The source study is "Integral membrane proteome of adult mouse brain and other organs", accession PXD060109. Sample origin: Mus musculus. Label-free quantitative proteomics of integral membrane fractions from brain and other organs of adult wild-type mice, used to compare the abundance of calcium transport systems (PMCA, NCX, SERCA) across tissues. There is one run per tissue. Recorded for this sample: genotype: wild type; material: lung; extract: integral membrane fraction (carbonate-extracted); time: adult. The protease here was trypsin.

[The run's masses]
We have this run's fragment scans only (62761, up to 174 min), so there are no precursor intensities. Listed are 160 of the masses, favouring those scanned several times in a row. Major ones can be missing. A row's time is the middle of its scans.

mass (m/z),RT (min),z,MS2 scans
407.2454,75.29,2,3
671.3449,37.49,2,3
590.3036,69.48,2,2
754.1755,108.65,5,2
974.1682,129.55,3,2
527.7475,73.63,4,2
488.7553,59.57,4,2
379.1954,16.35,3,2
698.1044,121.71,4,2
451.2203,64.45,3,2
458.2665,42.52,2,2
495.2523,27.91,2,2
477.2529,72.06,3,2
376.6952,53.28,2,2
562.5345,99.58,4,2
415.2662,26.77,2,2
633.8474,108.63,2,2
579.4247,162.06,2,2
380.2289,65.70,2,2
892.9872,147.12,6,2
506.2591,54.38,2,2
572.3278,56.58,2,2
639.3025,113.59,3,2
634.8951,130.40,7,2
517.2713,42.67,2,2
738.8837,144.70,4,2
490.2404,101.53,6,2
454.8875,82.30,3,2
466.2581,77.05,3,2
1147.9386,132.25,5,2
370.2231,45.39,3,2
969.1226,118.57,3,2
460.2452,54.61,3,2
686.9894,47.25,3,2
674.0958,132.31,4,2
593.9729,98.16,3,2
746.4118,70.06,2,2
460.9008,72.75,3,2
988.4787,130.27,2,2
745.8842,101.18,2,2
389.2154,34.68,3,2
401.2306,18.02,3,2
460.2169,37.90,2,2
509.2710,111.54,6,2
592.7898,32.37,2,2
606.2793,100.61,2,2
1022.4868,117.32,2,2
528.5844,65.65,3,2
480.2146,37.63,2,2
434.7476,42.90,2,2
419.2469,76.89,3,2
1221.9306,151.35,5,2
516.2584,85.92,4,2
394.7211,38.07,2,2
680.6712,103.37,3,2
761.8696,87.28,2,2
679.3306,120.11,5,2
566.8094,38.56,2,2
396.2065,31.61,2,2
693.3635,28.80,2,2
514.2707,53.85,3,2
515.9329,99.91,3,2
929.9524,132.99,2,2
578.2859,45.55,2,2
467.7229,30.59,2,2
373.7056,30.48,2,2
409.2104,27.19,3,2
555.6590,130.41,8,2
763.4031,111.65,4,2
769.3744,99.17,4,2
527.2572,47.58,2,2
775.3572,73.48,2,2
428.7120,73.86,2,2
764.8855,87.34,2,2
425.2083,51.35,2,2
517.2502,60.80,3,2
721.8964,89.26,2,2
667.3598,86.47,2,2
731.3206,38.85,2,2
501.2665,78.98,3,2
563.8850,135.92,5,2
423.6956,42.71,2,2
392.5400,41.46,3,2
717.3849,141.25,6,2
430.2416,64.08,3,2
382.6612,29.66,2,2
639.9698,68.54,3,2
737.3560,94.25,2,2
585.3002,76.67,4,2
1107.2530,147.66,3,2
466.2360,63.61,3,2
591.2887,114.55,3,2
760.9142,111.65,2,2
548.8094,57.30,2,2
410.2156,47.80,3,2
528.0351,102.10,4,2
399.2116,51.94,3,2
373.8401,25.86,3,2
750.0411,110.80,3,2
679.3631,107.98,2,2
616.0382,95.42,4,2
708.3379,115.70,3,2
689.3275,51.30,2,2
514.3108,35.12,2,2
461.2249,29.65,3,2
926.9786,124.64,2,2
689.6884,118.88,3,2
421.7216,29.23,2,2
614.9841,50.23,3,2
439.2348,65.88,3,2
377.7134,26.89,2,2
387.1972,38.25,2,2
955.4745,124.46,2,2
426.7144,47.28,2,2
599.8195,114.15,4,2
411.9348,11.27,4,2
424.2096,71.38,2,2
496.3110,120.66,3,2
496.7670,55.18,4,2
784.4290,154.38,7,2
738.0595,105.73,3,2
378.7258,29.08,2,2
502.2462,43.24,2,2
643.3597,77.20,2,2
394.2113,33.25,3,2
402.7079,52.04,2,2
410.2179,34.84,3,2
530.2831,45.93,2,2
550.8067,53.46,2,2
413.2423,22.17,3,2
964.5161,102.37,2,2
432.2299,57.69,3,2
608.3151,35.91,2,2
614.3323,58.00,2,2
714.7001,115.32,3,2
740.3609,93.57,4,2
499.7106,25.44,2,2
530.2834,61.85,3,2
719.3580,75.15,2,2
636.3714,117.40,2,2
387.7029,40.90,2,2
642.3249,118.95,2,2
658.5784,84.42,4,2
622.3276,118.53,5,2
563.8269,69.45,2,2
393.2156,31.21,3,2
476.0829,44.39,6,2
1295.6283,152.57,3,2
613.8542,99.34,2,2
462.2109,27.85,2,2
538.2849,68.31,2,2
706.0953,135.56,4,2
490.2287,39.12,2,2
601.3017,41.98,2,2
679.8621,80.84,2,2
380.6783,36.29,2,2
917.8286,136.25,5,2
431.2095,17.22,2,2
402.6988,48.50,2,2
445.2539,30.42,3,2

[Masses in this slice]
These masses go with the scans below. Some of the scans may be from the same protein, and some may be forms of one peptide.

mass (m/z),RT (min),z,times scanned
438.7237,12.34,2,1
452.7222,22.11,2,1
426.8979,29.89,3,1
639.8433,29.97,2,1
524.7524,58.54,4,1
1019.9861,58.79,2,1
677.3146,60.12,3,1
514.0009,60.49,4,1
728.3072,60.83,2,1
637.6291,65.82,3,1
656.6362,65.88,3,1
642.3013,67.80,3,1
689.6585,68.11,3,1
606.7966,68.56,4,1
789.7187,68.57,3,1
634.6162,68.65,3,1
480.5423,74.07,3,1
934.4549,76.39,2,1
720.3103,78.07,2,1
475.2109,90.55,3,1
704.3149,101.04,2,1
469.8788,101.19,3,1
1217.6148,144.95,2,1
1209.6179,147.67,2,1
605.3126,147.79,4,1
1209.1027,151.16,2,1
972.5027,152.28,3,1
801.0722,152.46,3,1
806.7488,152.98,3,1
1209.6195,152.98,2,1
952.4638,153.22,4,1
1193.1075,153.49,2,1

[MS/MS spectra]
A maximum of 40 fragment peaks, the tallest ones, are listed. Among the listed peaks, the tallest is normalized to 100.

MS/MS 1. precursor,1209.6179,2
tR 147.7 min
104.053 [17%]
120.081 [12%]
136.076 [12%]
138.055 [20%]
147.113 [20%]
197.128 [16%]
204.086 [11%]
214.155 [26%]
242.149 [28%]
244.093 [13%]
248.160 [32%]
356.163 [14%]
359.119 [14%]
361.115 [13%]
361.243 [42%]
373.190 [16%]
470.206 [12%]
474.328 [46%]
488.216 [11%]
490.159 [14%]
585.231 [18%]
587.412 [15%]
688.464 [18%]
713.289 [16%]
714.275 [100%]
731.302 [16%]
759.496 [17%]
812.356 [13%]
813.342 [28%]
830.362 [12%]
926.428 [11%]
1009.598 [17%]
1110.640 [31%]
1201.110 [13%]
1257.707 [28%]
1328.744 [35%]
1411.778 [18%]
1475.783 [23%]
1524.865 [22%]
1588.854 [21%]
Interpretation: QLMDNEVLM[Oxidation]AFTSYATIILTK, 99%
Matched peaks:
- 147.113: y1
- 248.160: y2
- 361.243: y3
- 474.328: y4
- 587.412: y5
- 688.464: y6
- 759.496: y7
- 1009.598: y9
- 1110.640: y10
- 1257.707: y11
- 1328.744: y12
- 1475.783: y13
- 1588.854: y14
- 242.149: b2
- 373.190: b3
- 488.216: b4
- 731.302: b6
- 1411.778: y13-CH4SO
- 1524.865: y14-CH4SO
- 356.163: b3-NH3
- 470.206: b4-H2O
- 585.231: b5-NH3
- 713.289: b6-H2O
- 714.275: b6-NH3
- 812.356: b7-H2O
- 813.342: b7-NH3
- 926.428: b8-NH3
- 214.155: a2
- 1201.110: p-NH3²⁺
- 244.093: NE internal
- 359.119: DNE internal
- 361.115: MDN internal
- 490.159: MDNE internal
- 104.053: immonium M
- 120.081: immonium F
- 136.076: immonium Y

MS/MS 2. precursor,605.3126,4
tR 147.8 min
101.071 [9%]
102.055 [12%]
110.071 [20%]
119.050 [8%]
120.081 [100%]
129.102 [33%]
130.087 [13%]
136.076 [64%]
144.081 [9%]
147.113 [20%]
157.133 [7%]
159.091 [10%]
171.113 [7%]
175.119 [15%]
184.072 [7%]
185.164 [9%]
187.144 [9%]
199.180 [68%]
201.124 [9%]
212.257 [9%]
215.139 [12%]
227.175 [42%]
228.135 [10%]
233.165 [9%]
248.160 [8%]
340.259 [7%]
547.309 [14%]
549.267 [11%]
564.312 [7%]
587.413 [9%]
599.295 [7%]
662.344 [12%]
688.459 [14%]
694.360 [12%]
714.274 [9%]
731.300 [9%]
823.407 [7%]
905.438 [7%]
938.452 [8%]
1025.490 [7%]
Same neutral mass as scan 1, in a different charge state and at about the same time. Recurring here: that scan's b6, y1, y2, y5 and y6.
Interpretation: QLMDNEVLM[Oxidation]AFTSYATIILTK, 90%
Matched peaks:
- 147.113: y1
- 248.160: y2
- 587.413: y5
- 688.459: y6
- 731.300: b6
- 129.102: y1-H2O
- 130.087: y1-NH3
- 547.309: y10-NH3²⁺
- 714.274: b6-NH3
- 101.071: a1
- 187.144: TI-CO internal
- 199.180: II-CO internal
- 215.139: TI internal
- 227.175: II internal
- 340.259: IIL internal
- 102.055: immonium E
- 120.081: immonium F
- 136.076: immonium Y

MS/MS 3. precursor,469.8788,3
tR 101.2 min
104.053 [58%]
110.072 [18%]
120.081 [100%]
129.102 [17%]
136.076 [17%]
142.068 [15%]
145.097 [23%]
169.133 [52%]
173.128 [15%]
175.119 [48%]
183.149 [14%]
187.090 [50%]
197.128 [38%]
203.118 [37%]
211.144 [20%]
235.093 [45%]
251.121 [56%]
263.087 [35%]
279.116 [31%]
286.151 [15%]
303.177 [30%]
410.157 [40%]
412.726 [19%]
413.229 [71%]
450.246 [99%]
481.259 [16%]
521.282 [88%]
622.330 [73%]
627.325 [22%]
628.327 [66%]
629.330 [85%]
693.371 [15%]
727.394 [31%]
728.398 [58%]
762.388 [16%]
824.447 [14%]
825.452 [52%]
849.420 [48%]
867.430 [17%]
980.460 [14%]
Interpretation: MMFMSSATAFQR, 99%
Matched peaks:
- 175.119: y1
- 303.177: y2
- 450.246: y3
- 521.282: y4
- 622.330: y5
- 693.371: y6
- 867.430: y8
- 263.087: b2
- 410.157: b3
- 286.151: y2-NH3
- 762.388: y7-H2O
- 849.420: y8-H2O
- 980.460: y9-H2O
- 235.093: a2
- 251.121: MF-CO internal
- 279.116: MF internal
- 104.053: immonium M
- 120.081: immonium F

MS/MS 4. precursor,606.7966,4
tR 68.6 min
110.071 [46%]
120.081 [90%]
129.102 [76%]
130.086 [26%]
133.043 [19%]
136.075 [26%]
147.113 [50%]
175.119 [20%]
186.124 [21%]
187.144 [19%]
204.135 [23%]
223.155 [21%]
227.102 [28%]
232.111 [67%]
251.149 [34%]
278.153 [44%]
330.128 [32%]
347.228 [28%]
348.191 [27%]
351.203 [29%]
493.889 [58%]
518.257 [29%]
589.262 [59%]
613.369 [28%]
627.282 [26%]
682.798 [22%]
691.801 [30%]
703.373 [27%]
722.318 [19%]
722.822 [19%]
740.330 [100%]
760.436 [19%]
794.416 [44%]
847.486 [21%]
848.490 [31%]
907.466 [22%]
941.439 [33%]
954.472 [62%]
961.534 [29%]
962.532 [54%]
Interpretation: [Carbamidomethyl]-ITNKVFANPEDC[Carbamidomethyl]AGFGKGENAK, 20%; alternatively ITNK[Carbamidomethyl]VFANPEDC[Carbamidomethyl]AGFGKGENAK, 15%
Matched peaks (first sequence):
- 147.113: y1
- 518.257: y5
- 703.373: y7
- 907.466: y9
- 627.282: y12²⁺
- 691.801: y13²⁺
- 740.330: y14²⁺
- 493.889: y14³⁺
- 613.369: b5
- 760.436: b6
- 129.102: y1-H2O
- 130.086: y1-NH3
- 682.798: y13-H2O²⁺
- 120.081: immonium F
- 133.043: immonium C(cam)

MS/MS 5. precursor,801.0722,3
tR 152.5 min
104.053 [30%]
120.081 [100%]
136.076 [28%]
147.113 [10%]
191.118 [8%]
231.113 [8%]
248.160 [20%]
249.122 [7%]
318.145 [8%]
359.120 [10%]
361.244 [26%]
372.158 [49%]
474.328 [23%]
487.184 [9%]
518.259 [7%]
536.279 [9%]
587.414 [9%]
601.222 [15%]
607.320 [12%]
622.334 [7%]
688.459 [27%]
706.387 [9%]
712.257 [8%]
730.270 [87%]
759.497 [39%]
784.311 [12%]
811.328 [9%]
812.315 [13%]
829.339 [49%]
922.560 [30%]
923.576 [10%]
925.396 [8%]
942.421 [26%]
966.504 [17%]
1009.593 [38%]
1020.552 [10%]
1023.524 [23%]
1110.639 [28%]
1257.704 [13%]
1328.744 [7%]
Against scan 1, this peptide measures about 17.03 Da lighter. Recurring here: that scan's y4, y5, y6, y7, y9, y10, y11 and y12.
Interpretation: [Gln->pyro-Glu]-QLM[Oxidation]DNEVLMAFTSYATIILTK, 99%
Matched peaks:
- 147.113: y1
- 248.160: y2
- 361.244: y3
- 474.328: y4
- 587.414: y5
- 688.459: y6
- 759.497: y7
- 922.560: y8
- 1009.593: y9
- 1110.639: y10
- 1257.704: y11
- 1328.744: y12
- 372.158: b3
- 487.184: b4
- 601.222: b5
- 730.270: b6
- 829.339: b7
- 942.421: b8
- 712.257: b6-H2O
- 811.328: b7-H2O
- 812.315: b7-NH3
- 925.396: b8-NH3
- 231.113: FT-H2O internal
- 249.122: FT internal
- 359.120: DNE internal
- 104.053: immonium M
- 120.081: immonium F
- 136.076: immonium Y

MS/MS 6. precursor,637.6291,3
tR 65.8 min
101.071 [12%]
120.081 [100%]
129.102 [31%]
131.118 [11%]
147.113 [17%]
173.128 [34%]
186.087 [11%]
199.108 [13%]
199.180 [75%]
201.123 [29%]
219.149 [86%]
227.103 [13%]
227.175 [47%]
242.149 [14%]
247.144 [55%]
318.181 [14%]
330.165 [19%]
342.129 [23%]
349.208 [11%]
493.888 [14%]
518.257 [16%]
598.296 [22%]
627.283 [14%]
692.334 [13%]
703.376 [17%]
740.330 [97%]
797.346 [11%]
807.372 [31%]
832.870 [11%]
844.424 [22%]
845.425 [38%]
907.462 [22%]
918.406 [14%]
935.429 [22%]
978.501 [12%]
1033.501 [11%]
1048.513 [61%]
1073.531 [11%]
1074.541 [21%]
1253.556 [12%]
Interpretation: VFANPEDC[Carbamidomethyl]AGFGKGENAK, 99%
Matched peaks:
- 147.113: y1
- 518.257: y5
- 703.376: y7
- 907.462: y9
- 978.501: y10
- 1253.556: y12
- 627.283: y12²⁺
- 740.330: y14²⁺
- 797.346: y15²⁺
- 832.870: y16²⁺
- 247.144: b2
- 318.181: b3
- 129.102: y1-H2O
- 201.123: y2-NH3
- 219.149: a2
- 186.087: AN internal
- 199.108: PE-CO internal
- 227.103: PE internal
- 342.129: PED internal
- 120.081: immonium F

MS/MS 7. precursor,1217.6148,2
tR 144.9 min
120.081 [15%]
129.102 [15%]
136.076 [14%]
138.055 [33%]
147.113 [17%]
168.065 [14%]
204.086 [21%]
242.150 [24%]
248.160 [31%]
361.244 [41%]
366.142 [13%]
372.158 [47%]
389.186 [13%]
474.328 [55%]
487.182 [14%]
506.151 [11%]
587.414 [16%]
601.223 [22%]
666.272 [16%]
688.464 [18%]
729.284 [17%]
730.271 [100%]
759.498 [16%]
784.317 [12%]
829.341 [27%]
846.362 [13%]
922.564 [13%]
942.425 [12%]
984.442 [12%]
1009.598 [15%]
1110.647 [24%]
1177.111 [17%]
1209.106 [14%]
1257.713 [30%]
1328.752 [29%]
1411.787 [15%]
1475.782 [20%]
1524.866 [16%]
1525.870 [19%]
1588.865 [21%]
Compared with scan 2, the neutral mass is about 15.99 Da heavier. The peaks in common include that scan's y1, y2, y5 and y6.
Interpretation: QLM[Oxidation]DNEVLM[Oxidation]AFTSYATIILTK, 99%
Matched peaks:
- 147.113: y1
- 248.160: y2
- 361.244: y3
- 474.328: y4
- 587.414: y5
- 688.464: y6
- 759.498: y7
- 922.564: y8
- 1009.598: y9
- 1110.647: y10
- 1257.713: y11
- 1328.752: y12
- 1475.782: y13
- 1588.865: y14
- 242.150: b2
- 389.186: b3
- 846.362: b7
- 129.102: y1-H2O
- 1411.787: y13-CH4SO
- 1524.866: y14-CH4SO
- 372.158: b3-NH3
- 487.182: b4-NH3
- 601.223: b5-NH3
- 729.284: b6-H2O
- 730.271: b6-NH3
- 829.341: b7-NH3
- 942.425: b8-NH3
- 1209.106: p-NH3²⁺
- 120.081: immonium F
- 136.076: immonium Y
- 1525.870: y14-CH4SO M+1

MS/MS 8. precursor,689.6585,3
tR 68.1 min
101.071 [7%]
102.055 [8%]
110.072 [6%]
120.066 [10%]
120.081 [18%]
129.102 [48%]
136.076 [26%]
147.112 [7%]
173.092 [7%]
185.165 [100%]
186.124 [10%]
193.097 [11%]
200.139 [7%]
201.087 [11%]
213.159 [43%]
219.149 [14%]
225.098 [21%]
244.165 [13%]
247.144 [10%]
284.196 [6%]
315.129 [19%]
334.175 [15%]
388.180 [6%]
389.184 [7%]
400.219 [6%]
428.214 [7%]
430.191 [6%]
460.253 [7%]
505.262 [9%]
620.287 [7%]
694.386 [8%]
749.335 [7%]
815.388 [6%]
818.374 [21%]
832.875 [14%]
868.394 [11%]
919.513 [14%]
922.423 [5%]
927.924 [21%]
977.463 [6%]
Interpretation: VFANPEDC[Carbamidomethyl]AGFGK[Formyl]GENAKK, 15%; alternatively VFANPEDC[Carbamidomethyl]AGFGKGENAK[Formyl]K, 15%
Matched peaks (first sequence):
- 147.112: y1
- 818.374: y15²⁺
- 247.144: b2
- 129.102: y1-H2O
- 219.149: a2
- 102.055: immonium E
- 120.081: immonium F

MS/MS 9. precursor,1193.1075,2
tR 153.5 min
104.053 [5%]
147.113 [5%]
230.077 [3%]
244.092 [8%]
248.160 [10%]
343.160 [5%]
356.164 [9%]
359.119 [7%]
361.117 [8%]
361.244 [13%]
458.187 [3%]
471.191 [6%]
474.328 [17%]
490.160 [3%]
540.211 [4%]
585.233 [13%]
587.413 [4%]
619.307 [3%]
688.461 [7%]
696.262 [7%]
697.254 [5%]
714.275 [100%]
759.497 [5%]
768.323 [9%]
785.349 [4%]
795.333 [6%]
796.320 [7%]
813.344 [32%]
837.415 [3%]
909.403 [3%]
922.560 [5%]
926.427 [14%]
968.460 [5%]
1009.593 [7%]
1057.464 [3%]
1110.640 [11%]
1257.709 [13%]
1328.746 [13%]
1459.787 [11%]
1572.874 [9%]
Compared with scan 5, this peptide measures about 15.99 Da lighter. Recurring here: scan 5's y5, y6, y7, y8, y9, y10, y11 and y12. Moved by the same mass: scan 5's b3 to 356.164, b4 to 471.191, b5 to 585.233, b6 to 714.275, b7 to 813.344.
Interpretation: [Gln->pyro-Glu]-QLMDNEVLMAFTSYATIILTK, 99%
Matched peaks:
- 147.113: y1
- 248.160: y2
- 361.244: y3
- 474.328: y4
- 587.413: y5
- 688.461: y6
- 759.497: y7
- 922.560: y8
- 1009.593: y9
- 1110.640: y10
- 1257.709: y11
- 1328.746: y12
- 1459.787: y13
- 1572.874: y14
- 356.164: b3
- 471.191: b4
- 585.233: b5
- 714.275: b6
- 813.344: b7
- 926.427: b8
- 1057.464: b9
- 696.262: b6-H2O
- 697.254: b6-NH3
- 795.333: b7-H2O
- 796.320: b7-NH3
- 909.403: b8-NH3
- 785.349: a7
- 230.077: DN internal
- 244.092: NE internal
- 343.160: NEV internal
- 359.119: DNE internal
- 361.117: MDN internal
- 458.187: DNEV internal
- 490.160: MDNE internal
- 104.053: immonium M

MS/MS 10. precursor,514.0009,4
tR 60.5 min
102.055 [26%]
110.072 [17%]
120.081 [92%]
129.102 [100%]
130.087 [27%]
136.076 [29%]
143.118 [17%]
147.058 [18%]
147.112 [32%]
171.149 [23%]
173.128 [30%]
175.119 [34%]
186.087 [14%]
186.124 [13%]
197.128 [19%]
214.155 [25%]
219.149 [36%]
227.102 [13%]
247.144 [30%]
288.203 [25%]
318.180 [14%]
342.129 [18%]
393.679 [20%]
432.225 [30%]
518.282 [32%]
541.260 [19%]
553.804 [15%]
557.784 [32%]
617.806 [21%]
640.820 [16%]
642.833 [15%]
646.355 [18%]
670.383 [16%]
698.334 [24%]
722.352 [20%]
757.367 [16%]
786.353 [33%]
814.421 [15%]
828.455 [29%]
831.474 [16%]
Compared with scan 6, this peptide measures about 142.11 Da heavier. Shared peaks include that scan's b2, b3 and y1. Moved by the same mass, divided by the ion's charge: that scan's y12²⁺ to 698.334 (y13²⁺ here).
Interpretation: VFANPEDC[Propionamide]AGFGKGENAKK, 90%
Matched peaks:
- 147.112: y1
- 646.355: y6
- 831.474: y8
- 518.282: y10²⁺
- 553.804: y11²⁺
- 640.820: y12²⁺
- 698.334: y13²⁺
- 541.260: y15³⁺
- 247.144: b2
- 318.180: b3
- 432.225: b4
- 129.102: y1-H2O
- 130.087: y1-NH3
- 219.149: a2
- 342.129: PED internal
- 102.055: immonium E
- 120.081: immonium F

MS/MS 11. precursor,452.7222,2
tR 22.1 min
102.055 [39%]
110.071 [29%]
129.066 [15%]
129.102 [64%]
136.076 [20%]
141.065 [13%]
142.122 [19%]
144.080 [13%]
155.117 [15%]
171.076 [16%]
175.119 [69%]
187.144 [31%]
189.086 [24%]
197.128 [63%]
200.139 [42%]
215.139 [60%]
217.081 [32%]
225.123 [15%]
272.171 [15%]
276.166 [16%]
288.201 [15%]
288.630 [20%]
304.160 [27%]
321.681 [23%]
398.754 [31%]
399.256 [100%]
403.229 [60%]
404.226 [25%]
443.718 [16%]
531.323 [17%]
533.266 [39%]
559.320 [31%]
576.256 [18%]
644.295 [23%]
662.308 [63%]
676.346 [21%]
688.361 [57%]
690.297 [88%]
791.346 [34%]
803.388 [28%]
Interpretation: TDEK[Formyl]VER, 90%
Matched peaks:
- 175.119: y1
- 304.160: y2
- 403.229: y3
- 559.320: y4
- 688.361: y5
- 803.388: y6
- 217.081: b2
- 189.086: a2
- 443.718: p-H2O²⁺
- 102.055: immonium E

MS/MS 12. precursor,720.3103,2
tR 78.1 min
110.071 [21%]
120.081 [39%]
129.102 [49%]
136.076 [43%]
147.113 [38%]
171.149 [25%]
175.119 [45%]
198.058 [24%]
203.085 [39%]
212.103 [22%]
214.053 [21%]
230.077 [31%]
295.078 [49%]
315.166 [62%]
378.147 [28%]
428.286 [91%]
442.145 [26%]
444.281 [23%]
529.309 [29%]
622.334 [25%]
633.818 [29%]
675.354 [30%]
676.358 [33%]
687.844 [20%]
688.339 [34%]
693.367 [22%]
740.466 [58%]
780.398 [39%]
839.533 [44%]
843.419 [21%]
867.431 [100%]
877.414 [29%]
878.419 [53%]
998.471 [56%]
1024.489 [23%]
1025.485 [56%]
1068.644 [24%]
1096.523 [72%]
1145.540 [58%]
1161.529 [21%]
Compared with scan 3, this peptide measures about 31.99 Da heavier. Recurring here: that scan's y1, y5, y6 and y8. Moved by the same mass: scan 3's b2 to 295.078, b3 to 442.145.
Interpretation: M[Oxidation]M[Oxidation]FMSSATAFQR, 99%
Matched peaks:
- 175.119: y1
- 622.334: y5
- 693.367: y6
- 780.398: y7
- 867.431: y8
- 998.471: y9
- 1145.540: y10
- 295.078: b2
- 442.145: b3
- 675.354: y6-H2O
- 378.147: b3-CH4SO
- 120.081: immonium F
Probable co-eluting peptide: GDVTTQVALQPALK [z=2] - y1 147.113, y4 428.286, y7 740.466, y8 839.533, y10 1068.644

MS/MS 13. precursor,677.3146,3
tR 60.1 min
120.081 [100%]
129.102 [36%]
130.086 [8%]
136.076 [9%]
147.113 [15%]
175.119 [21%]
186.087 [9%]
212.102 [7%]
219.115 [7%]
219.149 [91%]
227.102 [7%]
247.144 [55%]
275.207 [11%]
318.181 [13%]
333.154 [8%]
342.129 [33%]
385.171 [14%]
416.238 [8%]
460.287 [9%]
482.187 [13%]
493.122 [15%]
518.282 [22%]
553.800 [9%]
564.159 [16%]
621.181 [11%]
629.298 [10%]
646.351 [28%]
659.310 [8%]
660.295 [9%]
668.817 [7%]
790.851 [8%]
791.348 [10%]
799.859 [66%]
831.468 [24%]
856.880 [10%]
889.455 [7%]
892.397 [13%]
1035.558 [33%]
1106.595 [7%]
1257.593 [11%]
Compared with scan 10, the neutral mass is about 23.05 Da lighter. Recurring here: scan 10's b2, b3, y1, y6, y8, y10²⁺ and y11²⁺. Shifted by that mass, divided by the ion's charge: scan 10's y12²⁺ to 629.298.
Interpretation: VFANPEDC[Trioxidation]AGFGKGENAKK, 90%
Matched peaks:
- 147.113: y1
- 275.207: y2
- 460.287: y4
- 646.351: y6
- 831.468: y8
- 416.238: y8²⁺
- 1035.558: y10
- 518.282: y10²⁺
- 1106.595: y11
- 553.800: y11²⁺
- 1257.593: y12
- 629.298: y12²⁺
- 799.859: y15²⁺
- 856.880: y16²⁺
- 892.397: y17²⁺
- 247.144: b2
- 318.181: b3
- 129.102: y1-H2O
- 130.086: y1-NH3
- 790.851: y15-H2O²⁺
- 791.348: y15-NH3²⁺
- 219.149: a2
- 186.087: AN internal
- 212.102: NP internal
- 219.115: FA internal
- 227.102: PE internal
- 333.154: FAN internal
- 342.129: PED internal
- 493.122: PEDC[Trioxidation] internal
- 564.159: PEDC[Trioxidation]A internal
- 621.181: PEDC[Trioxidation]AG internal
- 120.081: immonium F

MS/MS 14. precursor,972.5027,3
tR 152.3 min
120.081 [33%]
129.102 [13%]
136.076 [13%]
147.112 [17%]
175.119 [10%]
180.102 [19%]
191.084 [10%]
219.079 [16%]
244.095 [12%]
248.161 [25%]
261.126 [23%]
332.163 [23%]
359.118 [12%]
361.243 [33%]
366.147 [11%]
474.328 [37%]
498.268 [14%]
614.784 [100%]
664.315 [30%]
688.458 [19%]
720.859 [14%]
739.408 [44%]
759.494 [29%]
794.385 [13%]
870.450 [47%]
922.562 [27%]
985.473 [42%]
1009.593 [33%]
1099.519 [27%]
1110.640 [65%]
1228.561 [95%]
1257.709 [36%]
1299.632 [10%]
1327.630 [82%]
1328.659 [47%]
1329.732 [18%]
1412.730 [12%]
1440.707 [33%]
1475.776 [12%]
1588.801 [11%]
Compared with scan 7, the neutral mass is about 481.27 Da heavier. Recurring here: scan 7's y4, y6, y7, y8, y9, y10, y11 and y13. Moved by the same mass: that scan's b3 to 870.450 (b7 here), b7 to 1327.630 (b11 here).
Interpretation: [Acetyl]-ADLRQLMDNEVLM[Oxidation]AFTSYATIILTK, 99%
Matched peaks:
- 147.112: y1
- 248.161: y2
- 361.243: y3
- 474.328: y4
- 688.458: y6
- 759.494: y7
- 922.562: y8
- 1009.593: y9
- 1110.640: y10
- 1257.709: y11
- 1475.776: y13
- 498.268: b4
- 739.408: b6
- 870.450: b7
- 985.473: b8
- 1099.519: b9
- 1228.561: b10
- 614.784: b10²⁺
- 1327.630: b11
- 664.315: b11²⁺
- 1440.707: b12
- 720.859: b12²⁺
- 794.385: b13²⁺
- 129.102: y1-H2O
- 1299.632: a11
- 191.084: M[Oxidation]A-CO internal
- 219.079: M[Oxidation]A internal
- 244.095: NE internal
- 261.126: LM[Oxidation] internal
- 332.163: LM[Oxidation]A internal
- 359.118: DNE internal
- 366.147: M[Oxidation]AF internal
- 120.081: immonium F
- 136.076: immonium Y

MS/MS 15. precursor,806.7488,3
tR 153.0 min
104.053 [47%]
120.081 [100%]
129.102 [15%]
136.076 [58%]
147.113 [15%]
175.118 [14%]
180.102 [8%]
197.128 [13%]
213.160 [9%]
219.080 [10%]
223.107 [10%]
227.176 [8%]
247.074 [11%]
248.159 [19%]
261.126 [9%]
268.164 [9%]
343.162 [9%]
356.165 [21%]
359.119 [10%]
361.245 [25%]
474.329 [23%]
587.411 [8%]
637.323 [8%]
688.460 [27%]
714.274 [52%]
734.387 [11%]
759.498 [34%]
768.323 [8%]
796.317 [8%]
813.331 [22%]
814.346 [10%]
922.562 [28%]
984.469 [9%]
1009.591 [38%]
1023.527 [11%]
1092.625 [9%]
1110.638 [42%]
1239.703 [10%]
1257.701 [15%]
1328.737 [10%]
Same neutral mass as scan 2, at another charge, but 5 min later. Shared peaks include that scan's y1, y2, y5 and y6.
Interpretation: QLMDNEVLM[Oxidation]AFTSYATIILTK, 99%
Matched peaks:
- 147.113: y1
- 248.159: y2
- 361.245: y3
- 474.329: y4
- 587.411: y5
- 688.460: y6
- 759.498: y7
- 922.562: y8
- 1009.591: y9
- 1110.638: y10
- 1257.701: y11
- 1328.737: y12
- 1023.527: y18²⁺
- 129.102: y1-H2O
- 1092.625: y10-H2O
- 1239.703: y11-H2O
- 356.165: b3-NH3
- 714.274: b6-NH3
- 213.160: VL internal
- 219.080: M[Oxidation]A internal
- 227.176: II internal
- 247.074: MD internal
- 261.126: LM[Oxidation] internal
- 343.162: NEV internal
- 359.119: DNE internal
- 104.053: immonium M
- 120.081: immonium F
- 136.076: immonium Y

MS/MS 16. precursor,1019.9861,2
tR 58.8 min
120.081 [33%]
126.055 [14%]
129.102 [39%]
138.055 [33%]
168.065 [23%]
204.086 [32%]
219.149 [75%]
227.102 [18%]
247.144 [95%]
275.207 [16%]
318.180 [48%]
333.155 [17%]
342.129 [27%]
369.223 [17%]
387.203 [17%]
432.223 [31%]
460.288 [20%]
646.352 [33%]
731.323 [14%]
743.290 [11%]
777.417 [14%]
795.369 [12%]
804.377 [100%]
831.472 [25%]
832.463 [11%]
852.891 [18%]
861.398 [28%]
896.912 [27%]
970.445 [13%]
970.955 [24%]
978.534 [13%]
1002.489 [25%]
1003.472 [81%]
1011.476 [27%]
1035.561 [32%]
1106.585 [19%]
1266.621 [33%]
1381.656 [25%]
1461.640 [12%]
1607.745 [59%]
Compared with scan 13, this peptide measures about 9.04 Da heavier. The peaks in common include that scan's b2, b3, y2, y4, y6, y8, y10 and y11. Moved by the same mass, divided by the ion's charge: scan 13's y12 to 1266.621, y15²⁺ to 804.377, y16²⁺ to 861.398, y17²⁺ to 896.912.
Interpretation: VFANPEDC[Carbamidomethyl]AGFGKGENAKK, 99%
Matched peaks:
- 275.207: y2
- 460.288: y4
- 646.352: y6
- 831.472: y8
- 978.534: y9
- 1035.561: y10
- 1106.585: y11
- 1266.621: y12
- 1381.656: y13
- 1607.745: y15
- 804.377: y15²⁺
- 861.398: y16²⁺
- 896.912: y17²⁺
- 970.445: y18²⁺
- 247.144: b2
- 318.180: b3
- 432.223: b4
- 129.102: y1-H2O
- 795.369: y15-H2O²⁺
- 852.891: y16-NH3²⁺
- 219.149: a2
- 1011.476: p-NH3²⁺
- 227.102: PE internal
- 333.155: FAN internal
- 342.129: PED internal
- 120.081: immonium F
- 970.955: y18²⁺ M+1

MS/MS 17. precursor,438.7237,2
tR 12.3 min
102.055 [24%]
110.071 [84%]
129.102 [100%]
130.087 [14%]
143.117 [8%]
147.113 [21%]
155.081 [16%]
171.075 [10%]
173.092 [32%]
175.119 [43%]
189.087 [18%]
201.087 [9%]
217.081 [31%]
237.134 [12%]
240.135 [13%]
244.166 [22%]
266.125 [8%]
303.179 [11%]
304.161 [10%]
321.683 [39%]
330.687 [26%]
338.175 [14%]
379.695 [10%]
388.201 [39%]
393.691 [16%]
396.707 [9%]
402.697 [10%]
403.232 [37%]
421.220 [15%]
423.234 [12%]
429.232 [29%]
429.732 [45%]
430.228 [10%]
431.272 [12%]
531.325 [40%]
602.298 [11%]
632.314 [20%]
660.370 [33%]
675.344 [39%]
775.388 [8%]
Compared with scan 11, this peptide measures about 28.00 Da lighter. The peaks in common include that scan's b2, y1, y2 and y3. Moved by the same mass: scan 11's y4 to 531.325, y5 to 660.370, y6 to 775.388.
Interpretation: TDEKVER, 99%
Matched peaks:
- 175.119: y1
- 304.161: y2
- 403.232: y3
- 531.325: y4
- 660.370: y5
- 330.687: y5²⁺
- 775.388: y6
- 388.201: y6²⁺
- 217.081: b2
- 321.683: y5-H2O²⁺
- 379.695: y6-NH3²⁺
- 189.087: a2
- 102.055: immonium E

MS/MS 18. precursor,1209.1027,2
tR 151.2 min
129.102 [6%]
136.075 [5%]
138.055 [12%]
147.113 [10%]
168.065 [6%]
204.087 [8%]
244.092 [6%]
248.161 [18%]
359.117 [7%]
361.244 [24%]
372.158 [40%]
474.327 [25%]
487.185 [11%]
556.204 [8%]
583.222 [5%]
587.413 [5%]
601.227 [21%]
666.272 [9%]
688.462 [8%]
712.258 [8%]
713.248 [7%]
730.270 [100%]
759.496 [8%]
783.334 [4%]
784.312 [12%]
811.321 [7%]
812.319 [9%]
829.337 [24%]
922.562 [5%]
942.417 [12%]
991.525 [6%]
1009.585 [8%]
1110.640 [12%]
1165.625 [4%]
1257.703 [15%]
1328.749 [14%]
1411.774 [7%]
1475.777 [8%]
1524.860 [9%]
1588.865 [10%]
Compared with scan 5, this peptide measures about 16.00 Da heavier. Shared peaks include scan 5's y5, y6, y7, y8, y9, y10, y11 and y12.
Interpretation: [Gln->pyro-Glu]-QLM[Oxidation]DNEVLM[Oxidation]AFTSYATIILTK, 99%
Matched peaks:
- 147.113: y1
- 248.161: y2
- 361.244: y3
- 474.327: y4
- 587.413: y5
- 688.462: y6
- 759.496: y7
- 922.562: y8
- 1009.585: y9
- 1110.640: y10
- 1257.703: y11
- 1328.749: y12
- 1475.777: y13
- 1588.865: y14
- 372.158: b3
- 487.185: b4
- 601.227: b5
- 730.270: b6
- 829.337: b7
- 942.417: b8
- 129.102: y1-H2O
- 1411.774: y13-CH4SO
- 1524.860: y14-CH4SO
- 583.222: b5-H2O
- 666.272: b6-CH4SO
- 712.258: b6-H2O
- 713.248: b6-NH3
- 811.321: b7-H2O
- 812.319: b7-NH3
- 244.092: NE internal
- 359.117: DNE internal
- 136.075: immonium Y

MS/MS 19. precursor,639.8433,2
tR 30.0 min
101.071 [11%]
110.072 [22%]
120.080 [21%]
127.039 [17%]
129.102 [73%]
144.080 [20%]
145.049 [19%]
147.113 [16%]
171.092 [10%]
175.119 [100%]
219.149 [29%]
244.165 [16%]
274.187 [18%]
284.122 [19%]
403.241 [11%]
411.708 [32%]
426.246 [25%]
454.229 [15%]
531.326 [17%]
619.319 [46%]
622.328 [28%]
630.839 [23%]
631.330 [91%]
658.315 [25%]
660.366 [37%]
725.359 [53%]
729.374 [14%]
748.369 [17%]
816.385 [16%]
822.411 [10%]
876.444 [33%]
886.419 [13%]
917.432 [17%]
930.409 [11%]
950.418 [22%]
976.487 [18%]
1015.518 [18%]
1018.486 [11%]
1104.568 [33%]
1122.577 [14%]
Against scan 17, the neutral mass is about 402.24 Da heavier. Recurring here: scan 17's y1, y4 and y5. Moved by the same mass: scan 17's b2 to 619.319 (b5 here).
Interpretation: FVRTDEKVER, 99%
Matched peaks:
- 175.119: y1
- 531.326: y4
- 660.366: y5
- 403.241: b3
- 619.319: b5
- 748.369: b6
- 876.444: b7
- 1104.568: b9
- 1015.518: y8-NH3
- 219.149: a2
- 630.839: p-H2O²⁺
- 631.330: p-NH3²⁺
- 120.080: immonium F

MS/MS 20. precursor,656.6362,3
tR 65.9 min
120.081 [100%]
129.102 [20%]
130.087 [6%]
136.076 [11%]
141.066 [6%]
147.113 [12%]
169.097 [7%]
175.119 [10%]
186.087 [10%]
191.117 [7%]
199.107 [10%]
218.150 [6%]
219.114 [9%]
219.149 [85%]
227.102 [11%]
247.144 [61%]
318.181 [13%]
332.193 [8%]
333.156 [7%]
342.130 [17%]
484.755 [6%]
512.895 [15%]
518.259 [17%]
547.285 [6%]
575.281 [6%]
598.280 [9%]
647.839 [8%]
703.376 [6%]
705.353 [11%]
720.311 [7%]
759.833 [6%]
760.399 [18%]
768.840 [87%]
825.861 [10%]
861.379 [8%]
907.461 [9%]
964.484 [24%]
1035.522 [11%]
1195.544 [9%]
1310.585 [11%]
Against scan 6, this peptide measures about 57.02 Da heavier. Recurring here: that scan's b2, b3, y1 and y5. Moved by the same mass, divided by the ion's charge: that scan's y7 to 760.399, y9 to 964.484, y10 to 1035.522, y12 to 1310.585, y14²⁺ to 768.840.
Interpretation: VFANPEDC[Carbamidomethyl]AGFGK[Carbamidomethyl]GENAK, 55%; alternatively VFANPEDC[Carbamidomethyl]AGFGKGE[Carbamidomethyl]NAK, 15%
Matched peaks (first sequence):
- 147.113: y1
- 218.150: y2
- 332.193: y3
- 518.259: y5
- 703.376: y6
- 760.399: y7
- 907.461: y8
- 964.484: y9
- 1035.522: y10
- 1195.544: y11
- 598.280: y11²⁺
- 1310.585: y12
- 720.311: y13²⁺
- 768.840: y14²⁺
- 825.861: y15²⁺
- 861.379: y16²⁺
- 247.144: b2
- 318.181: b3
- 129.102: y1-H2O
- 130.087: y1-NH3
- 759.833: y14-H2O²⁺
- 219.149: a2
- 186.087: AN internal
- 191.117: FA-CO internal
- 199.107: PE-CO internal
- 219.114: FA internal
- 227.102: PE internal
- 333.156: FAN internal
- 342.130: PED internal
- 120.081: immonium F

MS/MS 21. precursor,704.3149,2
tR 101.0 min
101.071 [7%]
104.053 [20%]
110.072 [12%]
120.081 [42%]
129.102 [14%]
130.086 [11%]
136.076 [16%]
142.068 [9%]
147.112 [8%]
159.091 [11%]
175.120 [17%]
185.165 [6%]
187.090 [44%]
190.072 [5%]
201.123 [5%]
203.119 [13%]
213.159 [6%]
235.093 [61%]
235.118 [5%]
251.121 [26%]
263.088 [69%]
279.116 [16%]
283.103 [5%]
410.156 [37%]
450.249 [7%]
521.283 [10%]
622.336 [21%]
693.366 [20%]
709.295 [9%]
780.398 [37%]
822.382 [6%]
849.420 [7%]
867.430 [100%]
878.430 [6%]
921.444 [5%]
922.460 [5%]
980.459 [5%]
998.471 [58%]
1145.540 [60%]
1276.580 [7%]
The same neutral mass as scan 3, in a different charge state and at about the same time. Shared peaks include that scan's b2, b3, y1, y3, y4, y5, y6 and y8.
Interpretation: MMFMSSATAFQR, 99%
Matched peaks:
- 175.120: y1
- 450.249: y3
- 521.283: y4
- 622.336: y5
- 693.366: y6
- 780.398: y7
- 867.430: y8
- 998.471: y9
- 1145.540: y10
- 1276.580: y11
- 263.088: b2
- 410.156: b3
- 849.420: y8-H2O
- 980.459: y9-H2O
- 235.093: a2
- 251.121: MF-CO internal
- 279.116: MF internal
- 101.071: immonium Q
- 104.053: immonium M
- 120.081: immonium F

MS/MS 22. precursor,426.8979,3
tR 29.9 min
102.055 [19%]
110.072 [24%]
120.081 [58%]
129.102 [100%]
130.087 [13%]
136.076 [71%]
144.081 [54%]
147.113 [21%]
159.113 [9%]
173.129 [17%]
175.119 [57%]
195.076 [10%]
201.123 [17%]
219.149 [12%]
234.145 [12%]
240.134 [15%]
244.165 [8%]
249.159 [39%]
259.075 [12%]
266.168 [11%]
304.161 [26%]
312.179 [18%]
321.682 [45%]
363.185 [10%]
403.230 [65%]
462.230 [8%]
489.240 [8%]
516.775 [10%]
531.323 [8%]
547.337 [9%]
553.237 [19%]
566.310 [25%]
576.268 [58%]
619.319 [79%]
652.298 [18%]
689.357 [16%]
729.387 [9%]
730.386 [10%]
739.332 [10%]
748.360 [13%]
The same neutral mass as scan 19, at another charge and at about the same time. Shared peaks include scan 19's b5, b6, y1 and y4.
Interpretation: FVRTDEKVER, 99%
Matched peaks:
- 175.119: y1
- 304.161: y2
- 403.230: y3
- 531.323: y4
- 266.168: y4²⁺
- 516.775: y8²⁺
- 566.310: y9²⁺
- 619.319: b5
- 748.360: b6
- 321.682: y5-H2O²⁺
- 219.149: a2
- 102.055: immonium E
- 120.081: immonium F

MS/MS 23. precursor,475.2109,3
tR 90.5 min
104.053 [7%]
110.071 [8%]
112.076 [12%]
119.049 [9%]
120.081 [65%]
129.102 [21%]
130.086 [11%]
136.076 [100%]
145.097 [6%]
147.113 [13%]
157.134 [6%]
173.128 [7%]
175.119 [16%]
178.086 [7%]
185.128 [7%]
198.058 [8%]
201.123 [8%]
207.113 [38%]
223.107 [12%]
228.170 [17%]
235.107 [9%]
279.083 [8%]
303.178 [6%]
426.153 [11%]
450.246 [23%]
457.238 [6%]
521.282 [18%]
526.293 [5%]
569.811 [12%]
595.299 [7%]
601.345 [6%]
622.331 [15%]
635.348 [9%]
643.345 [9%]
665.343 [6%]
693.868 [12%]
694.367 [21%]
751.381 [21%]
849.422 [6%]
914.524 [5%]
Relative to scan 12, the neutral mass is about 16.00 Da lighter. The peaks in common include that scan's y1 and y5. Moved by the same mass: scan 12's b2 to 279.083, b3 to 426.153.
Interpretation: M[Oxidation]MFMSSATAFQR, 55%; alternatively MM[Oxidation]FMSSATAFQR, 45%
Matched peaks (first sequence):
- 175.119: y1
- 303.178: y2
- 450.246: y3
- 521.282: y4
- 622.331: y5
- 279.083: b2
- 426.153: b3
- 849.422: y8-H2O
- 104.053: immonium M
- 120.081: immonium F

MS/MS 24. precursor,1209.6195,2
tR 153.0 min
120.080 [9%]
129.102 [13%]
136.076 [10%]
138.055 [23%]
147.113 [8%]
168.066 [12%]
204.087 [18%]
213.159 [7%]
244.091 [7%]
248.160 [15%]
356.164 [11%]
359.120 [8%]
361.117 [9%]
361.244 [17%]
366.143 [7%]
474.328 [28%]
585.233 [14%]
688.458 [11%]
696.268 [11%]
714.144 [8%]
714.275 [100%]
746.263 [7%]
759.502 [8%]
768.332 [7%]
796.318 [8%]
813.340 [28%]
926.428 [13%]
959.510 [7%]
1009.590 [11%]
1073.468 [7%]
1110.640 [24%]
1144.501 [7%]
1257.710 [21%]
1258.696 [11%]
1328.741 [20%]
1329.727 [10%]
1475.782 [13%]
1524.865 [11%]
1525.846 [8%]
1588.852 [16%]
The same neutral mass as scan 15, in a different charge state and at about the same time. Recurring here: that scan's y3, y4, y6, y7, y9, y10, y11 and y12.
Interpretation: QLMDNEVLM[Oxidation]AFTSYATIILTK, 99%
Matched peaks:
- 147.113: y1
- 248.160: y2
- 361.244: y3
- 474.328: y4
- 688.458: y6
- 759.502: y7
- 1009.590: y9
- 1110.640: y10
- 1257.710: y11
- 1328.741: y12
- 1475.782: y13
- 1588.852: y14
- 129.102: y1-H2O
- 1524.865: y14-CH4SO
- 356.164: b3-NH3
- 585.233: b5-NH3
- 714.275: b6-NH3
- 813.340: b7-NH3
- 926.428: b8-NH3
- 1073.468: b9-NH3
- 1144.501: b10-NH3
- 213.159: VL internal
- 244.091: NE internal
- 359.120: DNE internal
- 361.117: MDN internal
- 120.080: immonium F
- 136.076: immonium Y

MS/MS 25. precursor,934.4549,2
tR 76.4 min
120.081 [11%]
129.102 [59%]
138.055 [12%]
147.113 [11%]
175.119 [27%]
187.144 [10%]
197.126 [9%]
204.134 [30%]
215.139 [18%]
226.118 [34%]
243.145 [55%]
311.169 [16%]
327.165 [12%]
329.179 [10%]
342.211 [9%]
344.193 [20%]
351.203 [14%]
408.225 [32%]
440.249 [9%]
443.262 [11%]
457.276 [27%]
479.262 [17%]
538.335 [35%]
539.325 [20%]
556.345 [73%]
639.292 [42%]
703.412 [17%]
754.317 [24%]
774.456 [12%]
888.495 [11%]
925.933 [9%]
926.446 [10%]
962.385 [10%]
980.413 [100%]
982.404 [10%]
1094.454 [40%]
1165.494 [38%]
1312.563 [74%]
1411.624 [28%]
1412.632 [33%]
Interpretation: ITNKVFANPEDC[Carbamidomethyl]AGFGK, 99%
Matched peaks:
- 147.113: y1
- 204.134: y2
- 351.203: y3
- 408.225: y4
- 479.262: y5
- 639.292: y6
- 754.317: y7
- 980.413: y9
- 1094.454: y10
- 1165.494: y11
- 1312.563: y12
- 1411.624: y13
- 215.139: b2
- 329.179: b3
- 457.276: b4
- 556.345: b5
- 703.412: b6
- 774.456: b7
- 888.495: b8
- 129.102: y1-H2O
- 197.126: b2-H2O
- 311.169: b3-H2O
- 440.249: b4-NH3
- 538.335: b5-H2O
- 187.144: a2
- 925.933: p-NH3²⁺
- 243.145: NK internal
- 342.211: NKV internal
- 344.193: TNK internal
- 443.262: TNKV internal
- 120.081: immonium F
- 1412.632: y13 M+1

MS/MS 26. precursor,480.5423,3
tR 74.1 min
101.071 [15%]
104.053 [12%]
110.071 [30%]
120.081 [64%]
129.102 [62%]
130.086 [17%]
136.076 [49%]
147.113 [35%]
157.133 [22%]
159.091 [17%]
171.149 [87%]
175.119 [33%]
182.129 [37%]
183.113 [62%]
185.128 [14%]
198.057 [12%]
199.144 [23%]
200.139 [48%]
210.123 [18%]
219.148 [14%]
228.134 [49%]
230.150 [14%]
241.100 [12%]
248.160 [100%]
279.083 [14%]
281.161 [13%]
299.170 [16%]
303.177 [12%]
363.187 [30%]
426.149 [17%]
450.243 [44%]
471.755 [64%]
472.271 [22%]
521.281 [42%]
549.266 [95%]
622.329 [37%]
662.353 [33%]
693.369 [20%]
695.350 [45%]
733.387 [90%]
The same neutral mass as scan 12, at another charge, but 4 min earlier. A modification may sit on another residue here, which would move the fragments between the two sites. Shared peaks include scan 12's y1, y5 and y6.
Interpretation: M[Oxidation]MFM[Oxidation]SSATAFQR, 60%; alternatively MM[Oxidation]FM[Oxidation]SSATAFQR, 35%
Matched peaks (first sequence):
- 175.119: y1
- 303.177: y2
- 450.243: y3
- 521.281: y4
- 622.329: y5
- 693.369: y6
- 279.083: b2
- 426.149: b3
- 101.071: immonium Q
- 104.053: immonium M
- 120.081: immonium F

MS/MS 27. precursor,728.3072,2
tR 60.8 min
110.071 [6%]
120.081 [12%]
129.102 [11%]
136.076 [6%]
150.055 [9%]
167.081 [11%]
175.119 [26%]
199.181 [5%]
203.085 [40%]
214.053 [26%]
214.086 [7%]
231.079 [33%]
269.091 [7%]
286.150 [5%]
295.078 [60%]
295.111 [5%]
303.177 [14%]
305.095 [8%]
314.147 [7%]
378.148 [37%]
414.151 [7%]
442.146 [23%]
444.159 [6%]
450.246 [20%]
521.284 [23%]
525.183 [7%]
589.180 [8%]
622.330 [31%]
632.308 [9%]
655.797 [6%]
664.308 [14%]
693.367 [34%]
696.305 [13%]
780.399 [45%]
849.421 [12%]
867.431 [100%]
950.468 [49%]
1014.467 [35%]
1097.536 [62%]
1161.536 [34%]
Interpretation: MM[Dioxidation]FM[Oxidation]SSATAFQR, 45%; alternatively M[Dioxidation]MFM[Oxidation]SSATAFQR, 45%
Matched peaks (first sequence):
- 175.119: y1
- 303.177: y2
- 450.246: y3
- 521.284: y4
- 622.330: y5
- 693.367: y6
- 780.399: y7
- 867.431: y8
- 1014.467: y9
- 1161.536: y10
- 295.078: b2
- 442.146: b3
- 589.180: b4
- 286.150: y2-NH3
- 849.421: y8-H2O
- 950.468: y9-CH4SO
- 1097.536: y10-CH4SO
- 525.183: b4-CH4SO
- 414.151: a3
- 696.305: p-CH4SO²⁺
- 295.111: FM[Oxidation] internal
- 120.081: immonium F

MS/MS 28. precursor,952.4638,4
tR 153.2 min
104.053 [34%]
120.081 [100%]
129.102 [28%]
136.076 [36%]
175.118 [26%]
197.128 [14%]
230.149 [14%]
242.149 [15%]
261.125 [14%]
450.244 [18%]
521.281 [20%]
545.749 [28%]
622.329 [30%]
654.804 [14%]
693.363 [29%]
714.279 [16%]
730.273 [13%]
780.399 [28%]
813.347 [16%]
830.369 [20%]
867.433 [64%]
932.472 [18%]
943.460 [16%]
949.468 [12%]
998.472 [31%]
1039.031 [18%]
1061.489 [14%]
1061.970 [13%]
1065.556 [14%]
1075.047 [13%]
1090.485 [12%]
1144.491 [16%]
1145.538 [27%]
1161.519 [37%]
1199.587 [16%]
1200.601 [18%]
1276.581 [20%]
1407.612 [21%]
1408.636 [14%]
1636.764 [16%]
Against scan 12, the neutral mass is about 2367.22 Da heavier. Shared peaks include that scan's y1, y5, y6, y7, y8, y9 and y10.
Interpretation: QLMDNEVLM[Oxidation]AFTSYATIILTKMMFMSSATAFQR, 98%
Matched peaks:
- 175.118: y1
- 450.244: y3
- 521.281: y4
- 622.329: y5
- 693.363: y6
- 780.399: y7
- 867.433: y8
- 998.472: y9
- 1145.538: y10
- 1276.581: y11
- 1407.612: y12
- 1636.764: y14
- 1039.031: y18²⁺
- 1199.587: y21²⁺
- 242.149: b2
- 830.369: b7
- 943.460: b8
- 1090.485: b9
- 1161.519: b10
- 1200.601: b21²⁺
- 1065.556: y19-H2O²⁺
- 714.279: b6-NH3
- 813.347: b7-NH3
- 1144.491: b10-NH3
- 230.149: TK internal
- 261.125: LM[Oxidation] internal
- 104.053: immonium M
- 120.081: immonium F
- 136.076: immonium Y

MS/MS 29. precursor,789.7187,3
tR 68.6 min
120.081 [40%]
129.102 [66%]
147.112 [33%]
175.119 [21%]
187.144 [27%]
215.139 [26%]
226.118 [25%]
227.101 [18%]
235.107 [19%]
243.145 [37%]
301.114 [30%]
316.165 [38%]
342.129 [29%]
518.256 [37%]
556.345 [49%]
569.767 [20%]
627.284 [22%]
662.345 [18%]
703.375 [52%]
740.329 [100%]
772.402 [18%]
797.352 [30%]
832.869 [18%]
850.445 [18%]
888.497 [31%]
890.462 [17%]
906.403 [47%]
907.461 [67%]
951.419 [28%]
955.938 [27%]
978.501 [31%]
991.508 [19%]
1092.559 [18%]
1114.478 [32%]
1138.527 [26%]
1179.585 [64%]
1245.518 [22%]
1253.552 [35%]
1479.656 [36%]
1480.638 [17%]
Against scan 6, the neutral mass is about 456.27 Da heavier. Recurring here: that scan's y7, y9, y10, y12, y12²⁺, y14²⁺, y15²⁺ and y16²⁺.
Interpretation: ITNKVFANPEDC[Carbamidomethyl]AGFGKGENAK, 99%
Matched peaks:
- 147.112: y1
- 518.256: y5
- 703.375: y7
- 850.445: y8
- 907.461: y9
- 978.501: y10
- 1138.527: y11
- 569.767: y11²⁺
- 1253.552: y12
- 627.284: y12²⁺
- 1479.656: y14
- 740.329: y14²⁺
- 797.352: y15²⁺
- 832.869: y16²⁺
- 906.403: y17²⁺
- 955.938: y18²⁺
- 215.139: b2
- 556.345: b5
- 888.497: b8
- 129.102: y1-H2O
- 187.144: a2
- 227.101: PE internal
- 243.145: NK internal
- 301.114: GEN internal
- 342.129: PED internal
- 120.081: immonium F

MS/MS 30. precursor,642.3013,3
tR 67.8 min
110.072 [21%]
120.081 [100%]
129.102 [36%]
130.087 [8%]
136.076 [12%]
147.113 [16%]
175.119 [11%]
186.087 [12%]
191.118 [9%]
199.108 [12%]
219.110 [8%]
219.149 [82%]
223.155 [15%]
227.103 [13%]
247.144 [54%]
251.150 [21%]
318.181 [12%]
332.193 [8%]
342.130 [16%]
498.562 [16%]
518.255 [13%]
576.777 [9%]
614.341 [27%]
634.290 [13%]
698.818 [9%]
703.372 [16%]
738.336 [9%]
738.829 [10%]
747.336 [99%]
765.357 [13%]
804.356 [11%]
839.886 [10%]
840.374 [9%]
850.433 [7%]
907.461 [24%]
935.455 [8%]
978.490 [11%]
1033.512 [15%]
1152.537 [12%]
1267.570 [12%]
Against scan 6, this peptide measures about 14.02 Da heavier. Shared peaks include that scan's b2, b3, y1, y5, y7, y9 and y10. Moved by the same mass, divided by the ion's charge: scan 6's y12 to 1267.570, y12²⁺ to 634.290, y14²⁺ to 747.336, y15²⁺ to 804.356, y16²⁺ to 839.886.
Interpretation: VFANPEDC[Propionamide]AGFGKGENAK, 90%
Matched peaks:
- 147.113: y1
- 332.193: y3
- 518.255: y5
- 703.372: y7
- 850.433: y8
- 907.461: y9
- 978.490: y10
- 1152.537: y11
- 576.777: y11²⁺
- 1267.570: y12
- 634.290: y12²⁺
- 698.818: y13²⁺
- 747.336: y14²⁺
- 804.356: y15²⁺
- 839.886: y16²⁺
- 247.144: b2
- 318.181: b3
- 129.102: y1-H2O
- 130.087: y1-NH3
- 738.336: y14-H2O²⁺
- 738.829: y14-NH3²⁺
- 219.149: a2
- 186.087: AN internal
- 199.108: PE-CO internal
- 227.103: PE internal
- 342.130: PED internal
- 120.081: immonium F

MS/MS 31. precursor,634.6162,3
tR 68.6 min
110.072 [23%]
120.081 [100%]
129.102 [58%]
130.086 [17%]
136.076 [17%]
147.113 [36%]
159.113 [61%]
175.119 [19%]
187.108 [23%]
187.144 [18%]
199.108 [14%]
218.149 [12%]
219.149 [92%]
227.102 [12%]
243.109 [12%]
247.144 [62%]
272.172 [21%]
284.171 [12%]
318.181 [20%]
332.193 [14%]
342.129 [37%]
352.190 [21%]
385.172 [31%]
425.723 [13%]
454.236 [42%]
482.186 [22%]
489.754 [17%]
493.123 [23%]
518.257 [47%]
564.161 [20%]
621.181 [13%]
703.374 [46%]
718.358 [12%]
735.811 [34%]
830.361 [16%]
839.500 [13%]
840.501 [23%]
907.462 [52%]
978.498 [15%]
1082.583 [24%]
Relative to scan 6, the neutral mass is about 9.04 Da lighter. Shared peaks include that scan's b2, b3, y1, y5, y7, y9 and y10. Shifted by that mass, divided by the ion's charge: scan 6's y14²⁺ to 735.811.
Interpretation: VFANPEDC[Trioxidation]AGFGKGENAK, 85%
Matched peaks:
- 147.113: y1
- 218.149: y2
- 332.193: y3
- 518.257: y5
- 703.374: y7
- 352.190: y7²⁺
- 425.723: y8²⁺
- 907.462: y9
- 454.236: y9²⁺
- 978.498: y10
- 489.754: y10²⁺
- 735.811: y14²⁺
- 247.144: b2
- 318.181: b3
- 129.102: y1-H2O
- 130.086: y1-NH3
- 219.149: a2
- 199.108: PE-CO internal
- 227.102: PE internal
- 342.129: PED internal
- 493.123: PEDC[Trioxidation] internal
- 564.161: PEDC[Trioxidation]A internal
- 621.181: PEDC[Trioxidation]AG internal
- 120.081: immonium F

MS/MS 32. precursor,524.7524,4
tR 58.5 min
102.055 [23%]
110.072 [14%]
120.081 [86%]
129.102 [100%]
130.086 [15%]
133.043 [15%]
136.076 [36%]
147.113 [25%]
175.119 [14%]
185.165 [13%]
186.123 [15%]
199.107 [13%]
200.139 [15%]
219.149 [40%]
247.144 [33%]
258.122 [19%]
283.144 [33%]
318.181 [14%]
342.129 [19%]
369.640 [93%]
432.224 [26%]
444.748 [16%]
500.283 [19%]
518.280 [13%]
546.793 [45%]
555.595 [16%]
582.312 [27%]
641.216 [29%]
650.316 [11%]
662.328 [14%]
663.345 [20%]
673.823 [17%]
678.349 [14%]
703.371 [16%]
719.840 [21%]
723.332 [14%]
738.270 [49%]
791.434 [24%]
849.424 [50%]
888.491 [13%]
Relative to scan 16, this peptide measures about 57.02 Da heavier. Recurring here: that scan's b2, b3 and b4. Moved by the same mass: that scan's y6 to 703.371, y8 to 888.491.
Interpretation: VFANPEDC[Carbamidomethyl]AGFGKGENAK[Carbamidomethyl]K, 65%; alternatively VFANPEDC[Carbamidomethyl]AGFGKGE[Carbamidomethyl]NAKK, 5%
Matched peaks (first sequence):
- 147.113: y1
- 703.371: y6
- 888.491: y8
- 444.748: y8²⁺
- 518.280: y9²⁺
- 546.793: y10²⁺
- 582.312: y11²⁺
- 662.328: y12²⁺
- 719.840: y13²⁺
- 555.595: y15³⁺
- 247.144: b2
- 318.181: b3
- 432.224: b4
- 129.102: y1-H2O
- 130.086: y1-NH3
- 500.283: y4-NH3
- 219.149: a2
- 186.123: GK internal
- 342.129: PED internal
- 102.055: immonium E
- 120.081: immonium F
- 133.043: immonium C(cam)

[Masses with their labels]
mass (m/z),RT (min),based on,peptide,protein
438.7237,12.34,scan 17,TDEKVER,Mgst1
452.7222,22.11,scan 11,TDEK[Formyl]VER,Mgst1
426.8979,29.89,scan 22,FVRTDEKVER,Mgst1
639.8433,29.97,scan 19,FVRTDEKVER,Mgst1
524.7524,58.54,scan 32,VFANPEDC[Carbamidomethyl]AGFGKGENAK[Carbamidomethyl]K (uncertain),"Mgst1, if the peptide is right"
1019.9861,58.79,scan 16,VFANPEDC[Carbamidomethyl]AGFGKGENAKK,Mgst1
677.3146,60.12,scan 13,VFANPEDC[Trioxidation]AGFGKGENAKK,Mgst1
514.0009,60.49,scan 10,VFANPEDC[Propionamide]AGFGKGENAKK,Mgst1
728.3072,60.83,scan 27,MM[Dioxidation]FM[Oxidation]SSATAFQR (site uncertain),Mgst1
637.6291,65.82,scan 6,VFANPEDC[Carbamidomethyl]AGFGKGENAK,Mgst1
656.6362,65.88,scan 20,VFANPEDC[Carbamidomethyl]AGFGK[Carbamidomethyl]GENAK (uncertain),"Mgst1, if the peptide is right"
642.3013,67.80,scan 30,VFANPEDC[Propionamide]AGFGKGENAK,Mgst1
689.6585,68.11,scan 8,VFANPEDC[Carbamidomethyl]AGFGK[Formyl]GENAKK (only a guess),"Mgst1, if the peptide is right"
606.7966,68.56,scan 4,[Carbamidomethyl]-ITNKVFANPEDC[Carbamidomethyl]AGFGKGENAK (only a guess),"Mgst1, if the peptide is right"
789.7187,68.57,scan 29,ITNKVFANPEDC[Carbamidomethyl]AGFGKGENAK,Mgst1
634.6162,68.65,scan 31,VFANPEDC[Trioxidation]AGFGKGENAK,Mgst1
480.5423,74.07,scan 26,M[Oxidation]MFM[Oxidation]SSATAFQR (site uncertain),Mgst1
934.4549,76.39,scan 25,ITNKVFANPEDC[Carbamidomethyl]AGFGK,Mgst1
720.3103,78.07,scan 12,M[Oxidation]M[Oxidation]FMSSATAFQR,Mgst1
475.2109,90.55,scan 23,M[Oxidation]MFMSSATAFQR (site uncertain),Mgst1
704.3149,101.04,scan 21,MMFMSSATAFQR,Mgst1
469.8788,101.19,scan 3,MMFMSSATAFQR,Mgst1
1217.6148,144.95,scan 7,QLM[Oxidation]DNEVLM[Oxidation]AFTSYATIILTK,Mgst1
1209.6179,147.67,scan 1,QLMDNEVLM[Oxidation]AFTSYATIILTK,Mgst1
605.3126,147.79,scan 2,QLMDNEVLM[Oxidation]AFTSYATIILTK,Mgst1
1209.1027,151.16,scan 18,[Gln->pyro-Glu]-QLM[Oxidation]DNEVLM[Oxidation]AFTSYATIILTK,Mgst1
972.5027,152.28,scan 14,[Acetyl]-ADLRQLMDNEVLM[Oxidation]AFTSYATIILTK,Mgst1
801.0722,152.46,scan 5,[Gln->pyro-Glu]-QLM[Oxidation]DNEVLMAFTSYATIILTK,Mgst1
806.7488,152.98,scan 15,QLMDNEVLM[Oxidation]AFTSYATIILTK,Mgst1
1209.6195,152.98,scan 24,QLMDNEVLM[Oxidation]AFTSYATIILTK,Mgst1
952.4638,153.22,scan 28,QLMDNEVLM[Oxidation]AFTSYATIILTKMMFMSSATAFQR,Mgst1
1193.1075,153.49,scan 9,[Gln->pyro-Glu]-QLMDNEVLMAFTSYATIILTK,Mgst1

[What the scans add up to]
- Scans 1, 2, 3, 5, 6, 7, 9, 10, 11, 12, 13, 14, 15, 16, 17, 18, 19, 21, 22, 23, 24, 25, 26, 27, 28, 29, 30 and 31: 10 peptides of Microsomal glutathione S-transferase 1 (Mgst1, Q91VS7). These scans cover residues 2-71 of its 155 residues. Scans 4, 8, 20 and 32 may belong here too.